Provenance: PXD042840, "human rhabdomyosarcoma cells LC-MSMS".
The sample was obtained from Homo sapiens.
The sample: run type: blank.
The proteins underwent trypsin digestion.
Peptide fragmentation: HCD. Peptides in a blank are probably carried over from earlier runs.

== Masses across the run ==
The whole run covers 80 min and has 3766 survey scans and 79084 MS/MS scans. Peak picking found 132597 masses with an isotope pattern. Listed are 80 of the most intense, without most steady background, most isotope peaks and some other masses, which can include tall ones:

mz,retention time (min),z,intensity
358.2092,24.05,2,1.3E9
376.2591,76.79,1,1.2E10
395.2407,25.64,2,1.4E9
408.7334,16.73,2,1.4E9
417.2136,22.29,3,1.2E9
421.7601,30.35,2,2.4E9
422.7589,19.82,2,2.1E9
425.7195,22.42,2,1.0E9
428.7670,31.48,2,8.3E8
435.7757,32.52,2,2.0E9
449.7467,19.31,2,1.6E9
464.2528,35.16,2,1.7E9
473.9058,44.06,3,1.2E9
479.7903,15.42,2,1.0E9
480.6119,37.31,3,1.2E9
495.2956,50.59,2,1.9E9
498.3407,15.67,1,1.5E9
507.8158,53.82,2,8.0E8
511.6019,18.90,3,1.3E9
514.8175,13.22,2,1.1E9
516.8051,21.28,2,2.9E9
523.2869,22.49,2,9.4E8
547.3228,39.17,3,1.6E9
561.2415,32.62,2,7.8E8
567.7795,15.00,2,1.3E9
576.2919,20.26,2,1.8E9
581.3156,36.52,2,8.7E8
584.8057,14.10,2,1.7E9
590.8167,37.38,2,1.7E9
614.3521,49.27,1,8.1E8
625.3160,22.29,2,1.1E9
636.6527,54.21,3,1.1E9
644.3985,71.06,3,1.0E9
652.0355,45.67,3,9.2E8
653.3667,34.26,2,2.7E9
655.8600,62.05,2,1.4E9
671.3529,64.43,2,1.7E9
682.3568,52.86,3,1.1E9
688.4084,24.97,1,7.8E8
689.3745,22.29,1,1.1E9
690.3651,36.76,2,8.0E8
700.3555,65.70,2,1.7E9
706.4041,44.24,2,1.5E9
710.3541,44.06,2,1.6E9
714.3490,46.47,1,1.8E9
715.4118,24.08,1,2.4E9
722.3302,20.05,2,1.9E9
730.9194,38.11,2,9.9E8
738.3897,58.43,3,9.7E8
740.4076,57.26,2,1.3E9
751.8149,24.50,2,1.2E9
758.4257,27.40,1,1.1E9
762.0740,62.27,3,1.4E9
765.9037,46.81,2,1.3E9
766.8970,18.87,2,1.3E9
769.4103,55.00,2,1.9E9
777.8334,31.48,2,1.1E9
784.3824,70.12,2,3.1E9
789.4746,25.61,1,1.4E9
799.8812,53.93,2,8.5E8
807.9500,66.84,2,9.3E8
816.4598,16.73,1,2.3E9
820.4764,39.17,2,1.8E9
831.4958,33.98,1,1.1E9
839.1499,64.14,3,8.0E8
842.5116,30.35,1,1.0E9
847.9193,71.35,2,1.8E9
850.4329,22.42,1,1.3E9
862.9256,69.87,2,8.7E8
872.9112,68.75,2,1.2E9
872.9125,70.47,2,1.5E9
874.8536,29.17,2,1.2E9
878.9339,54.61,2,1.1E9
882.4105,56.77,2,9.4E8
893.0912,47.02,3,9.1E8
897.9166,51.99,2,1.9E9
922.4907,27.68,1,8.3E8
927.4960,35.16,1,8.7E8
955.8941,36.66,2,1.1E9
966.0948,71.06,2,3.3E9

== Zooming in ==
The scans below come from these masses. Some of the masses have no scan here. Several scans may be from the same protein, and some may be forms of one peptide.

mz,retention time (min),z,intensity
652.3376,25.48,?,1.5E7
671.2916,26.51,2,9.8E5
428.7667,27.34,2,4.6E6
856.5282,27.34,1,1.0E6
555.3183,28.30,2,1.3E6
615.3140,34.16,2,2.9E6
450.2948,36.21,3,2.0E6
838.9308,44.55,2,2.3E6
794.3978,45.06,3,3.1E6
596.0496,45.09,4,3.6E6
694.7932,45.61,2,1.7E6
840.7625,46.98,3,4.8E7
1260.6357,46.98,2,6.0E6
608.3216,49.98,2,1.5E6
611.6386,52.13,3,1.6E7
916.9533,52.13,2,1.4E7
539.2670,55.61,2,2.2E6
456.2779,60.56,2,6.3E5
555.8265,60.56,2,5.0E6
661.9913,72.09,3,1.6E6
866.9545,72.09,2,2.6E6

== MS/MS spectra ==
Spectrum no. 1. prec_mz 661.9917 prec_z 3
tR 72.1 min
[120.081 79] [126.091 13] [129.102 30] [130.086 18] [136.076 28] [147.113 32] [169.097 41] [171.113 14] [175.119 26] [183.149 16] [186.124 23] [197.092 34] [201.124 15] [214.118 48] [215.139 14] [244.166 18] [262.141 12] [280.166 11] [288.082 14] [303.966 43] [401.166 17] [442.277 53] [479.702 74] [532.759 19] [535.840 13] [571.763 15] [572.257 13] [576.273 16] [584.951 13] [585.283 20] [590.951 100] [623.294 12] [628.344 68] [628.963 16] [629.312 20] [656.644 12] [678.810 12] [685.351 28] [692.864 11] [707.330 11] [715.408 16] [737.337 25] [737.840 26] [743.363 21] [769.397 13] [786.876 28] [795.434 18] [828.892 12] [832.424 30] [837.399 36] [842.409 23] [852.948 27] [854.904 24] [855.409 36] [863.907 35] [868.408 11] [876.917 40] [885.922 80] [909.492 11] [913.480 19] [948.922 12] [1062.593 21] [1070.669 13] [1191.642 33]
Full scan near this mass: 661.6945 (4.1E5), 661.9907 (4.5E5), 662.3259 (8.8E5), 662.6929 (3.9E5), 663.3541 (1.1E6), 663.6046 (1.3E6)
Sequence: VNPTVFFDIAVDGEPLGR plus a potassium ion in place of a proton (+37.956 Da), site not determined - 0.90
From: Peptidyl-prolyl cis-trans isomerase A (PPIA, P62937)
Assignments:
175.119  y1
442.277  y4
628.344  y6
743.363  y7
913.480  y9
737.337  y13^2
786.876  y14^2
837.399  y15^2
885.922  y16^2
590.951  y16^3
628.963  y17^3
214.118  b2
828.892  y15-17^2
876.917  y16-18^2
197.092  b2-17
186.124  a2
401.166  internal-VDGE
120.081  F immonium
737.840  y13^2 isotope

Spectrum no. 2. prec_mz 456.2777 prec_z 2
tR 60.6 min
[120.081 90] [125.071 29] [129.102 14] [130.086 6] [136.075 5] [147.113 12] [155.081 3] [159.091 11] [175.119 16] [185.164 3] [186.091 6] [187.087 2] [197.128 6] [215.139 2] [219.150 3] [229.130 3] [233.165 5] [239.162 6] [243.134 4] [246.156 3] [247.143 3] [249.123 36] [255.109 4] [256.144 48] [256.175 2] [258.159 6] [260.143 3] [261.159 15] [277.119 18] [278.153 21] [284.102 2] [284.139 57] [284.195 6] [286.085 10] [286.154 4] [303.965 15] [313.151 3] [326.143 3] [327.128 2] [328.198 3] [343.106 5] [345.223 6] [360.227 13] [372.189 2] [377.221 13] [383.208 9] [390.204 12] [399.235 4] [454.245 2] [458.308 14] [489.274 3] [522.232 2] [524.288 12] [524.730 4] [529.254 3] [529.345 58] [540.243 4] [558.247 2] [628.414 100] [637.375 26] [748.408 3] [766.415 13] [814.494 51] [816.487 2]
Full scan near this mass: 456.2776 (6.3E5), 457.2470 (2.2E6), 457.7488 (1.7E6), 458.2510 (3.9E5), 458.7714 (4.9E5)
Sequence: PWVALVAR - 0.99
From: E3 ubiquitin-protein ligase RNF149 (RNF149, Q8NC42)
Assignments:
175.119  y1
246.156  y2
345.223  y3
458.308  y4
529.345  y5
628.414  y6
814.494  y7
284.139  b2
383.208  b3
454.245  b4
229.130  y2-17
328.198  y3-17
399.235  y7-17^2
256.144  a2
258.159  internal-WV-28
284.195  internal-VAL
286.154  internal-WV
159.091  W immonium

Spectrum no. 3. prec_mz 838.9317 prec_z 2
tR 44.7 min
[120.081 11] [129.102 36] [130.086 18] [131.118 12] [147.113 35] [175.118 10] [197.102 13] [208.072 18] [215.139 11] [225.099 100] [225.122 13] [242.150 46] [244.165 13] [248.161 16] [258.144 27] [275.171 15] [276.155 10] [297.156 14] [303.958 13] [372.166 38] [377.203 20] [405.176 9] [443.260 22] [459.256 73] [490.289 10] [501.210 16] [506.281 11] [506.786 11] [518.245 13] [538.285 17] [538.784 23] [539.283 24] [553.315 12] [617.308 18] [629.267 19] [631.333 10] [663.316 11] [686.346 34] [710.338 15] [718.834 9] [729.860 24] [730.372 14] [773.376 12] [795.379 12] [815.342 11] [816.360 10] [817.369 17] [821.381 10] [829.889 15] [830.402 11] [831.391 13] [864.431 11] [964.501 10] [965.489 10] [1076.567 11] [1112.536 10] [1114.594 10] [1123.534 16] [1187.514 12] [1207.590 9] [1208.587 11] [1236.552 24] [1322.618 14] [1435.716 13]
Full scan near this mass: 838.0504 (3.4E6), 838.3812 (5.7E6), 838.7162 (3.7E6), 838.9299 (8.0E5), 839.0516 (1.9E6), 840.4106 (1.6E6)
Sequence: LQLDN(deam)QYAVLENQK - 0.80; LQLDNQYAVLEN(deam)QK - 0.10
From: Protein CDV3 homolog (CDV3, Q9UKY7)
Assignments for the leading candidate:
147.113  y1
275.171  y2
631.333  y5
964.501  y8
1207.590  y10
1322.618  y11
1435.716  y12
242.150  b2
129.102  y1-18
130.086  y1-17
258.144  y2-17
773.376  y13-18^2
225.122  b2-17
830.402  prec-17^2
1208.587  y10 isotope

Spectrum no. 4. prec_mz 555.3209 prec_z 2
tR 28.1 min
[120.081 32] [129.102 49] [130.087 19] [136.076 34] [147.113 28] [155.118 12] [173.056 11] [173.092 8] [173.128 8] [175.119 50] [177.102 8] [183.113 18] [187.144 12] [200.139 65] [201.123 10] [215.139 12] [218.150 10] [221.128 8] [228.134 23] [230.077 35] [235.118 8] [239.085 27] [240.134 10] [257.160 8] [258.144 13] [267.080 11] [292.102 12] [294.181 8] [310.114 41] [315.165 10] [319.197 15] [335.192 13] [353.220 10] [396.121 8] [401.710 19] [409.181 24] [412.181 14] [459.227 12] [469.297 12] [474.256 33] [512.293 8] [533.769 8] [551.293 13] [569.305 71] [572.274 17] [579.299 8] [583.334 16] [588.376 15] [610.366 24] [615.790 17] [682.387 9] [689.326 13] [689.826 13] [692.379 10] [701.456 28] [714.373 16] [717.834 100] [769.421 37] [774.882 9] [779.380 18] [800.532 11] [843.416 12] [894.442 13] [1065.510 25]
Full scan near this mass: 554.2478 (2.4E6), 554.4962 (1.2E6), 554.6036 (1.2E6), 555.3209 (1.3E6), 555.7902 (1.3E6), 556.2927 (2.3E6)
Sequence: GDHVIGIVTAK - 0.99
From: Exosome complex component RRP40 (EXOSC3, Q9NQT5)
Assignments:
147.113  y1
218.150  y2
319.197  y3
588.376  y6
701.456  y7
800.532  y8
469.297  y9^2
173.056  b2
310.114  b3
409.181  b4
579.299  b6
692.379  b7
129.102  y1-18
130.087  y1-17
200.139  y2-18
201.123  y2-17
292.102  b3-18
551.293  a6

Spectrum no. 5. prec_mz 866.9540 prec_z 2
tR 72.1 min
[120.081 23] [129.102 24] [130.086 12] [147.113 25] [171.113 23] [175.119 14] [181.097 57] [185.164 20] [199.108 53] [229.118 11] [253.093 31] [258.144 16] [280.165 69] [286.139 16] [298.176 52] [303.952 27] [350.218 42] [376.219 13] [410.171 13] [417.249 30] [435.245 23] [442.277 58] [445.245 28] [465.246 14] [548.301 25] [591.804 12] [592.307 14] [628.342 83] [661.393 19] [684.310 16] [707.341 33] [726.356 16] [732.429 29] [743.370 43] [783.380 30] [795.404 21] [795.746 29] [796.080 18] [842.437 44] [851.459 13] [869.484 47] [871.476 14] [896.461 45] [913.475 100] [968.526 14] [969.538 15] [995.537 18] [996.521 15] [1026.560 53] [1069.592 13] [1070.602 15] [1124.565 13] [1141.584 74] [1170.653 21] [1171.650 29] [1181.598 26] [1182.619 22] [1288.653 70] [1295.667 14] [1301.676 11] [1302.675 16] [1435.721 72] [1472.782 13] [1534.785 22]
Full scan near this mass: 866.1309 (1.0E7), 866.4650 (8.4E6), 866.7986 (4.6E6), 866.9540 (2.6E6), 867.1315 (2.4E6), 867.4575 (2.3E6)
Relative to scan 1, the neutral mass is about 251.06 Da lighter. The two peak together, so the shorter may have broken off the longer in the ion source. The peaks in common include that scan's y1, y4, y6, y7 and y9.
Sequence: PTVFFDIAVDGEPLGR - 0.99
From: Peptidyl-prolyl cis-trans isomerase A (PPIA, P62937)
Assignments:
175.119  y1
442.277  y4
628.342  y6
743.370  y7
842.437  y8
913.475  y9
1026.560  y10
1141.584  y11
1288.653  y12
1435.721  y13
1534.785  y14
199.108  b2
298.176  b3
445.245  b4
592.307  b5
707.341  b6
1124.565  y11-17
181.097  b2-18
280.165  b3-18
171.113  a2
417.249  a4
229.118  internal-DI
286.139  internal-AVD
410.171  internal-FFD
120.081  F immonium

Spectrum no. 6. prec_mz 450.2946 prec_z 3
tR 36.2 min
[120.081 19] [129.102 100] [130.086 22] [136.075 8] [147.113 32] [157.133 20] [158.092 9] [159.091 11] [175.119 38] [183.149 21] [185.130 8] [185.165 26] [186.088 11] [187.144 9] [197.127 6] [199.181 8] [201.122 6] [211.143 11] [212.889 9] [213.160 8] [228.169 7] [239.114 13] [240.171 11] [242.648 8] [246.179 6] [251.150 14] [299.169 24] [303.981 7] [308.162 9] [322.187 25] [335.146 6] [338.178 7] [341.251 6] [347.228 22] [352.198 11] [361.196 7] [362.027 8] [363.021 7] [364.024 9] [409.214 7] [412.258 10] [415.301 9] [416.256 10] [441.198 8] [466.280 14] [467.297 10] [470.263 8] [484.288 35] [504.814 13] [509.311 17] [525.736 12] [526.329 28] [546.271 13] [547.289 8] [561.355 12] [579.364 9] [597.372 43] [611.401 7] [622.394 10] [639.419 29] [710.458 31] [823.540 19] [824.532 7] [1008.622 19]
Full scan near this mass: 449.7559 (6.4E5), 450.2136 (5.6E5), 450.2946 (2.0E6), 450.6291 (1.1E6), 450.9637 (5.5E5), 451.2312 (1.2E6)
Sequence: KVIGQLLLHTVK - 0.99
From: E3 ubiquitin-protein ligase RNF149 (RNF149, Q8NC42)
Assignments:
147.113  y1
246.179  y2
347.228  y3
484.288  y4
242.648  y4^2
597.372  y5
710.458  y6
823.540  y7
1008.622  y9
504.814  y9^2
561.355  y10^2
228.169  b2
341.251  b3
639.419  b6
129.102  y1-18
130.086  y1-17
466.280  y4-18
579.364  y5-18
467.297  y8-18^2
211.143  b2-17
509.311  b5-17
622.394  b6-17
158.092  internal-GQ-28
185.165  internal-VI-28
186.088  internal-GQ
201.122  internal-TV
213.160  internal-VI
239.114  internal-HT
251.150  internal-LH
299.169  internal-IGQ
352.198  internal-LHT
412.258  internal-IGQL

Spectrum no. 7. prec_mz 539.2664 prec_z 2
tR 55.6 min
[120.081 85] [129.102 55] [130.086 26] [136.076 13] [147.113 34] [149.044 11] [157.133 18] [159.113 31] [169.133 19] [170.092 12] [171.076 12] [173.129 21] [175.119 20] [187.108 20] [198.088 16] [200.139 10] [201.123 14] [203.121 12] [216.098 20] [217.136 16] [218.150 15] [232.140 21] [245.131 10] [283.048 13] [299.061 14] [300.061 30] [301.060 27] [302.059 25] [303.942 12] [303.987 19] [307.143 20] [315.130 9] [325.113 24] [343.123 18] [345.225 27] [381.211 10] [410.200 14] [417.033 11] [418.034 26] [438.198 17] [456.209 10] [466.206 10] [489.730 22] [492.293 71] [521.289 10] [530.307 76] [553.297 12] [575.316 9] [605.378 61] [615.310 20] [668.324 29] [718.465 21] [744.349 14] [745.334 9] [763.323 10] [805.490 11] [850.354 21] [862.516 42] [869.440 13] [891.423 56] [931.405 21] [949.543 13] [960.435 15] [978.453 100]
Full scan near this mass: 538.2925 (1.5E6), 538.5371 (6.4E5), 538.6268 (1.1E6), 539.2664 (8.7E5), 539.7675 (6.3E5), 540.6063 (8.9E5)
Sequence: VSFELFADK + a sodium ion in place of a proton (+21.982 Da) (site open) - 0.80; VSFELFDAK with a sodium ion in place of a proton (+21.982 Da); the site is not settled - 0.10
From: Peptidyl-prolyl cis-trans isomerase A (PPIA, P62937), if the peptide is right
Assignments for the leading candidate:
147.113  y1
744.349  y6
891.423  y7
978.453  y8
489.730  y8^2
187.108  b2
129.102  y1-18
130.086  y1-17
575.316  y5-18
960.435  y8-18
159.113  a2
120.081  F immonium

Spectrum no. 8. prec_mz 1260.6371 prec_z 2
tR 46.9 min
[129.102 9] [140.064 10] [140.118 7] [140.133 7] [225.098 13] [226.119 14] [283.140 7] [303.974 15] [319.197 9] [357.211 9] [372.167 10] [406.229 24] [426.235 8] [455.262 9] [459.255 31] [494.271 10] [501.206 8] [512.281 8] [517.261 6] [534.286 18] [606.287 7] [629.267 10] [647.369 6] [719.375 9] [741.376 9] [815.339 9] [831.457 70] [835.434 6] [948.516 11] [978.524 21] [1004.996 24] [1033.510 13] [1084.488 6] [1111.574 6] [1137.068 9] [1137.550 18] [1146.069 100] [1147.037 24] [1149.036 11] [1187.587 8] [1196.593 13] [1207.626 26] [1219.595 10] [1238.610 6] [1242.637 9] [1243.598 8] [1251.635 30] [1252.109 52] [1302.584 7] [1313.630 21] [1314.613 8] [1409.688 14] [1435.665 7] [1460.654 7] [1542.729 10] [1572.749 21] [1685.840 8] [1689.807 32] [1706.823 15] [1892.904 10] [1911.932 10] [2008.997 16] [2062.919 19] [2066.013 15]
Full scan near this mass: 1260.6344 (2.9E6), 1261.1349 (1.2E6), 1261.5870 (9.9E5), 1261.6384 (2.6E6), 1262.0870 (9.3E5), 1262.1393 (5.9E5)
Sequence: KTPQGPPEIYSDTQFPSLQSTAK - 0.99
From: Protein CDV3 homolog (CDV3, Q9UKY7)
Assignments:
319.197  y3
406.229  y4
534.286  y5
647.369  y6
831.457  y8
978.524  y9
1207.626  y11
1409.688  y13
1572.749  y14
1685.840  y15
1911.932  y17
2008.997  y18
1004.996  y18^2
2066.013  y19
1033.510  y19^2
1146.069  y21^2
1196.593  y22^2
455.262  b4
512.281  b5
835.434  b8
948.516  b9
1111.574  b10
1313.630  b12
1542.729  b14
1689.807  b15
1187.587  b22^2
129.102  y1-18
517.261  y5-17
1137.068  y21-18^2
1137.550  y21-17^2
494.271  b5-18
1251.635  prec-18^2
1252.109  prec-17^2
226.119  internal-PQ
283.140  internal-PQG
426.235  internal-PSLQ
606.287  internal-PQGPPE

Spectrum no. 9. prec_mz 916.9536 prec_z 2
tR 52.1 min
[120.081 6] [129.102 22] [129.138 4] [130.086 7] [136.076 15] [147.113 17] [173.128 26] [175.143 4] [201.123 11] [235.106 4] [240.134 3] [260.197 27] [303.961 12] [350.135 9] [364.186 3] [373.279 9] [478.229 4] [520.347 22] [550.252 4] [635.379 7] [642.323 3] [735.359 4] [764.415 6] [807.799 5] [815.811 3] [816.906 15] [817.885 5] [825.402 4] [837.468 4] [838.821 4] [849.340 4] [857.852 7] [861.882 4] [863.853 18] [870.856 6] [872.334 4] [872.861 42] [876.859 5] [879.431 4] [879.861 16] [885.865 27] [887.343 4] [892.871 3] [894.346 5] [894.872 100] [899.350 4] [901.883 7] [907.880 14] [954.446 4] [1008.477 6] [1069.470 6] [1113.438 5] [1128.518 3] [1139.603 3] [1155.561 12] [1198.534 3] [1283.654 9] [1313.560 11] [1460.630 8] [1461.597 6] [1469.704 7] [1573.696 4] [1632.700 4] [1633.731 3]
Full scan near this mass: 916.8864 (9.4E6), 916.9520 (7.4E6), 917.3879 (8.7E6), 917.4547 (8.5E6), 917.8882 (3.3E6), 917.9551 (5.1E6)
Sequence: SIYGEKFEDEN(deam)FILK - 0.99
From: Peptidyl-prolyl cis-trans isomerase A (PPIA, P62937)
Assignments:
147.113  y1
260.197  y2
373.279  y3
520.347  y4
635.379  y5
764.415  y6
879.431  y7
1008.477  y8
1155.561  y9
1283.654  y10
642.323  y10^2
1469.704  y12
735.359  y12^2
816.906  y13^2
201.123  b2
364.186  b3
550.252  b5
825.402  b7
954.446  b8
1069.470  b9
1198.534  b10
1313.560  b11
1460.630  b12
1573.696  b13
129.102  y1-18
130.086  y1-17
173.128  a2
350.135  internal-YGE
478.229  internal-YGEK
120.081  F immonium
136.076  Y immonium

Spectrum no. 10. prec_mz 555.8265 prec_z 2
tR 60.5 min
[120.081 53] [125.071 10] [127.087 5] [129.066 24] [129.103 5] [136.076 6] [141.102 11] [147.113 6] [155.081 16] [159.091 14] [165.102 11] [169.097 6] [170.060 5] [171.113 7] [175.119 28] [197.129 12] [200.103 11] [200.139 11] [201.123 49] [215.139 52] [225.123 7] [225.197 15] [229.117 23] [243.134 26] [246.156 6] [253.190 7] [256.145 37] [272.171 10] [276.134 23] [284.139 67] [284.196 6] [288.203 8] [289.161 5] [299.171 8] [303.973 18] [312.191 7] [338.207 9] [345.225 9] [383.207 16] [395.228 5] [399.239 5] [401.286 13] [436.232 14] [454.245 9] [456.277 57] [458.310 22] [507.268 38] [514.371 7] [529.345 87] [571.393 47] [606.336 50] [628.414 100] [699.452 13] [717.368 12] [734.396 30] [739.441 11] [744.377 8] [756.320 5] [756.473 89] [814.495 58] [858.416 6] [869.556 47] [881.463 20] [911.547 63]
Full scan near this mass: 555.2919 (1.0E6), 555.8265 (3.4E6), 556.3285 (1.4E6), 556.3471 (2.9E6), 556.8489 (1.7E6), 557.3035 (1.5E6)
Against scan 2, this peptide measures about 199.10 Da heavier. The two peak together, so the shorter may have broken off the longer in the ion source. The peaks in common include that scan's y1, y2, y3, y4, y5, y6 and y7.
Sequence: GAAPWVALVAR - 0.99
From: E3 ubiquitin-protein ligase RNF149 (RNF149, Q8NC42)
Assignments:
175.119  y1
246.156  y2
345.225  y3
458.310  y4
529.345  y5
628.414  y6
814.495  y7
911.547  y8
456.277  y8^2
129.066  b2
200.103  b3
399.239  y7-17^2
284.196  internal-VAL
383.207  internal-PWV
454.245  internal-APWV
159.091  W immonium
Further peaks fit a co-eluting peptide: ELLGQGLLLR, charge 2, m/z 556.35; its peaks: b2 243.134, y2 288.203, y3 401.286, y4 514.371, y5 571.393, y6 699.452, y7 756.473, y8 869.556

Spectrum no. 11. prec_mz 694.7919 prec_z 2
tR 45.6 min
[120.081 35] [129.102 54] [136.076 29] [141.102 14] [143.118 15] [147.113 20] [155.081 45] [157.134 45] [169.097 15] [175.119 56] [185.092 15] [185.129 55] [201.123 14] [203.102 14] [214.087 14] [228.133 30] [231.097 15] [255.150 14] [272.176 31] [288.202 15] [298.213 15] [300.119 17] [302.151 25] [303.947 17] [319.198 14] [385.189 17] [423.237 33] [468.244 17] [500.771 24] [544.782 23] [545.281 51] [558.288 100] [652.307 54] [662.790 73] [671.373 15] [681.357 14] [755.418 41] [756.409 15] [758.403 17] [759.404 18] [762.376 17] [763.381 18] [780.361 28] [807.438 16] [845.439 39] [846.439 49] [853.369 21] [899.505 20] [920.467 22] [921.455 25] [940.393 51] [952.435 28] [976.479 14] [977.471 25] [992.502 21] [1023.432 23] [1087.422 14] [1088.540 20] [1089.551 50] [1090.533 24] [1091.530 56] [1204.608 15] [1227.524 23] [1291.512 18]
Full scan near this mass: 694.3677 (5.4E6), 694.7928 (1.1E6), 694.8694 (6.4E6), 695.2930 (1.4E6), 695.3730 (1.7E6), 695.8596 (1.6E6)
Sequence: PGFM(ox)C(cam)QGGDFTR - 0.99
From: Peptidyl-prolyl cis-trans isomerase A (PPIA, P62937) (or a close relative)
Assignments:
175.119  y1
423.237  y3
652.307  y6
780.361  y7
940.393  y8
1087.422  y9
1291.512  y11
155.081  b2
302.151  b3
1023.432  y9-64
1227.524  y11-64
385.189  b4-64
662.790  prec-64^2
120.081  F immonium

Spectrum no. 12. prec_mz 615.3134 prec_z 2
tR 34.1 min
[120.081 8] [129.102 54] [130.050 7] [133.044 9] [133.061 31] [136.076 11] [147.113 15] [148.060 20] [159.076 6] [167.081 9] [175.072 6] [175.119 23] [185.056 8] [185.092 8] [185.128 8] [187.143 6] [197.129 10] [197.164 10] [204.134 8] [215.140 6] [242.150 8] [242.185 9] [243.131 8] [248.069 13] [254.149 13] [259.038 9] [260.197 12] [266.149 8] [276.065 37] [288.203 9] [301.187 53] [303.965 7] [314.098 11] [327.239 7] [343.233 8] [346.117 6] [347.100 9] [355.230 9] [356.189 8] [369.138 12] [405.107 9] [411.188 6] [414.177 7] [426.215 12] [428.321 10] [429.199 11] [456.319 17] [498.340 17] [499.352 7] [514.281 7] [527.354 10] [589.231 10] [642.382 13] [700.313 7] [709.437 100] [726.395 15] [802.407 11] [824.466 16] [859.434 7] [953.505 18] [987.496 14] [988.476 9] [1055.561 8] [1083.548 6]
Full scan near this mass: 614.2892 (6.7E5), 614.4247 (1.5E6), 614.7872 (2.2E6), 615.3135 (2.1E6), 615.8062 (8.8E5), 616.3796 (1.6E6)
Sequence: KITIADC(cam)GQLE(-h2o) - 0.35
From: Peptidyl-prolyl cis-trans isomerase A (PPIA, P62937), if the peptide is right
Assignments:
130.050  y1
243.131  y2
242.185  b2
343.233  b3
456.319  b4
527.354  b5
642.382  b6
802.407  b7
859.434  b8
987.496  b9
411.188  y4-17
1083.548  b10-17
428.321  a4
133.044  C(cam) immonium

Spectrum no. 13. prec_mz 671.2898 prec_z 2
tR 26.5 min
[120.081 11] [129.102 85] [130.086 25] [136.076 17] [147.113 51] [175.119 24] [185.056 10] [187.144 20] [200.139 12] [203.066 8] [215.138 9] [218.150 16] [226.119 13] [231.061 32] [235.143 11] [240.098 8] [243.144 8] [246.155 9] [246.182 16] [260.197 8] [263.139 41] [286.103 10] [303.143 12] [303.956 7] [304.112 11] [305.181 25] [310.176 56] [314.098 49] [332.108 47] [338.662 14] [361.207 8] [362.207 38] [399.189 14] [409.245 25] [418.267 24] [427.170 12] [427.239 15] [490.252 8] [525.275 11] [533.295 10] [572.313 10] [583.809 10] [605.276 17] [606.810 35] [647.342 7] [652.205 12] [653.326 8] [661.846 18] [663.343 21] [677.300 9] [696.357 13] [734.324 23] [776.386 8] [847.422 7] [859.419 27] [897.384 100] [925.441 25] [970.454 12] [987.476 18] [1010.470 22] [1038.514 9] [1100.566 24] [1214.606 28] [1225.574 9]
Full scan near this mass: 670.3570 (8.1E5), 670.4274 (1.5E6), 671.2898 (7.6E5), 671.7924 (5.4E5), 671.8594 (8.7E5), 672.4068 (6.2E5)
Sequence: DDTIYEDEDVK - 0.99
From: Cytochrome b-c1 complex subunit 7 (UQCRB, P14927)
Assignments:
147.113  y1
246.182  y2
361.207  y3
490.252  y4
605.276  y5
303.143  y5^2
734.324  y6
897.384  y7
1010.470  y8
231.061  b2
332.108  b3
129.102  y1-18
130.086  y1-17
314.098  b3-18
203.066  a2
304.112  a3
136.076  Y immonium

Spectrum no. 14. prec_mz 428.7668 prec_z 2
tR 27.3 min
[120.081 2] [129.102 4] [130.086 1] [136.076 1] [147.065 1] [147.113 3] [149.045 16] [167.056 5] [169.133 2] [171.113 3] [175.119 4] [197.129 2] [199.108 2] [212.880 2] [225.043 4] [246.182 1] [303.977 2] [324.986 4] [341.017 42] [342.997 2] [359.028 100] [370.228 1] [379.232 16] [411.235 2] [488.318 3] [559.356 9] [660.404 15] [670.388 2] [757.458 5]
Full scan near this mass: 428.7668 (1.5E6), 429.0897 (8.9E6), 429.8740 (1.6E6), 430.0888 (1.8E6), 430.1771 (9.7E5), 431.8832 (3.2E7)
Sequence: VPTATLVR - 0.99
From: Prostaglandin F2 receptor negative regulator (PTGFRN, Q9P2B2)
Assignments:
175.119  y1
488.318  y4
559.356  y5
660.404  y6
757.458  y7
379.232  y7^2
197.129  b2
370.228  y7-18^2
169.133  a2

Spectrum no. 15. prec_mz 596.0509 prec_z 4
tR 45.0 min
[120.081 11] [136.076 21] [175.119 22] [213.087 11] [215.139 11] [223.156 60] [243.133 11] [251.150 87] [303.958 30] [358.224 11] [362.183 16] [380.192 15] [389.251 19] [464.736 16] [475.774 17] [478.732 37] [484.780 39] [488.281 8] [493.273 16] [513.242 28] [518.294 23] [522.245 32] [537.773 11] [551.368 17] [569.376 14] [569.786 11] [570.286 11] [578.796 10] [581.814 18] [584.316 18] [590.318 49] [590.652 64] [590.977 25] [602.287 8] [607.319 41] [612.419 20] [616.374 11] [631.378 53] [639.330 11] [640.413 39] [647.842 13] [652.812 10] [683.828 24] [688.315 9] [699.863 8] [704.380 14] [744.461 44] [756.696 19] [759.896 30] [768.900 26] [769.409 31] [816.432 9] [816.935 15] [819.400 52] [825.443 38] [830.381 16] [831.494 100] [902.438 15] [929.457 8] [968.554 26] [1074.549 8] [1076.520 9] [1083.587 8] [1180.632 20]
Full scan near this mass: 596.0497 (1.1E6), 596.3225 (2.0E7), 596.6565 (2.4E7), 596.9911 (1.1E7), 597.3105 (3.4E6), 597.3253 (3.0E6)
Sequence: LGLMRDDTIYEDEDVKEAIR - 0.90
From: Cytochrome b-c1 complex subunit 7 (UQCRB, P14927)
Assignments:
175.119  y1
488.281  y4
616.374  y5
358.224  y6^2
1074.549  y9
537.773  y9^2
602.287  y10^2
683.828  y11^2
756.696  y19^3
902.438  b8
136.076  Y immonium
Further peaks fit a co-eluting peptide: HLEINPDHSIIETLR, charge 3, m/z 596.32; its peaks: b2 251.150, b3 380.192, y3 389.251, b4 493.273, y4 518.294, b5 607.319, y5 631.378, y6 744.461, b7 819.400, y7 831.494, y8 968.554, y10 1180.632

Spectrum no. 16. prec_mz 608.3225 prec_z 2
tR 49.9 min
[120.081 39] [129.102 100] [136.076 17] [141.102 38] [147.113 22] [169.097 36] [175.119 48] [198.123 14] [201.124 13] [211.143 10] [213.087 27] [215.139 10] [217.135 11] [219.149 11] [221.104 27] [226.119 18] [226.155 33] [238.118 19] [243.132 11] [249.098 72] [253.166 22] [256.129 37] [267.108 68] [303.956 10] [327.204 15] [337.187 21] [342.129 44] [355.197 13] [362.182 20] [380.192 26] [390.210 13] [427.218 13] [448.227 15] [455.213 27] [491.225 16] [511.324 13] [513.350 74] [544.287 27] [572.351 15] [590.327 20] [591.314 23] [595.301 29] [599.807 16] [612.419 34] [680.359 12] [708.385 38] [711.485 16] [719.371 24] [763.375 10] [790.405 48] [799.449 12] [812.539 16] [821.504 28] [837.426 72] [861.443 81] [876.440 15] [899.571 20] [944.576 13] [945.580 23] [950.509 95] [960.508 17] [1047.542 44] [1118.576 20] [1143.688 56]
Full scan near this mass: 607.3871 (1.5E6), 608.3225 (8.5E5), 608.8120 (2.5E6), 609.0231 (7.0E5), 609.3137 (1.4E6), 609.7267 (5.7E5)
Sequence: PASVAAESLAGSR - 0.99
From: Exosome complex component RRP40 (EXOSC3, Q9NQT5)
Assignments:
175.119  y1
390.210  y4
590.327  y6
719.371  y7
790.405  y8
861.443  y9
960.508  y10
1047.542  y11
1118.576  y12
169.097  b2
256.129  b3
355.197  b4
238.118  b3-18
337.187  b4-18
141.102  a2
327.204  a4
599.807  prec-17^2

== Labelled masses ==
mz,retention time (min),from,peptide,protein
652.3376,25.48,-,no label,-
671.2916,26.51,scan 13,DDTIYEDEDVK,UQCRB
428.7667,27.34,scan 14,VPTATLVR,PTGFRN
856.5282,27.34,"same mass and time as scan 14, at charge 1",VPTATLVR,PTGFRN
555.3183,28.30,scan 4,GDHVIGIVTAK,EXOSC3
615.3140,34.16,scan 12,KITIADC(cam)GQLE(-h2o) (only a guess),"PPIA, if the peptide is right"
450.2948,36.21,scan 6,KVIGQLLLHTVK,RNF149
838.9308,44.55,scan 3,LQLDN(deam)QYAVLENQK (site uncertain),CDV3
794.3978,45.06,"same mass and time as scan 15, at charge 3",LGLMRDDTIYEDEDVKEAIR,UQCRB
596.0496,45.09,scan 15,LGLMRDDTIYEDEDVKEAIR,UQCRB
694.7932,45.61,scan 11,PGFM(ox)C(cam)QGGDFTR,PPIA (or a close relative)
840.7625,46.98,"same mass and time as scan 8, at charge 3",KTPQGPPEIYSDTQFPSLQSTAK,CDV3
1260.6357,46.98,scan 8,KTPQGPPEIYSDTQFPSLQSTAK,CDV3
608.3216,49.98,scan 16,PASVAAESLAGSR,EXOSC3
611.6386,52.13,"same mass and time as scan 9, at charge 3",SIYGEKFEDEN(deam)FILK,PPIA
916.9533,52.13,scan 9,SIYGEKFEDEN(deam)FILK,PPIA
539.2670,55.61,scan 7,VSFELFADK + a sodium ion in place of a proton (+21.982 Da) (site open) (uncertain),"PPIA, if the peptide is right"
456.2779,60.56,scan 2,PWVALVAR,RNF149
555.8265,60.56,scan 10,GAAPWVALVAR,RNF149
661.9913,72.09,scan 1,VNPTVFFDIAVDGEPLGR + a potassium ion in place of a proton (+37.956 Da) (site open),PPIA
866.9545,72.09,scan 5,PTVFFDIAVDGEPLGR,PPIA

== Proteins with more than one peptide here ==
- Scans 1, 5, 9 and 11: 4 peptides of Peptidyl-prolyl cis-trans isomerase A (PPIA, P62937). These scans cover residues 2-19, 58-69 and 77-91 of its 165 residues. 1 of the peptides could also come from a close relative. Scans 7 and 12 may belong here too.
- Scans 2, 6 and 10: 3 peptides of E3 ubiquitin-protein ligase RNF149 (RNF149, Q8NC42). These scans cover residues 105-115 and 245-256 of its 400 residues.
- Scans 3 and 8: 2 peptides of Protein CDV3 homolog (CDV3, Q9UKY7). These scans cover residues 181-203 and 238-251 of its 258 residues.
- Scans 4 and 16: 2 peptides of Exosome complex component RRP40 (EXOSC3, Q9NQT5). These scans cover residues 4-16 and 114-124 of its 275 residues.
- Scans 13 and 15: 2 peptides of Cytochrome b-c1 complex subunit 7 (UQCRB, P14927). These scans cover residues 30-49 of its 111 residues.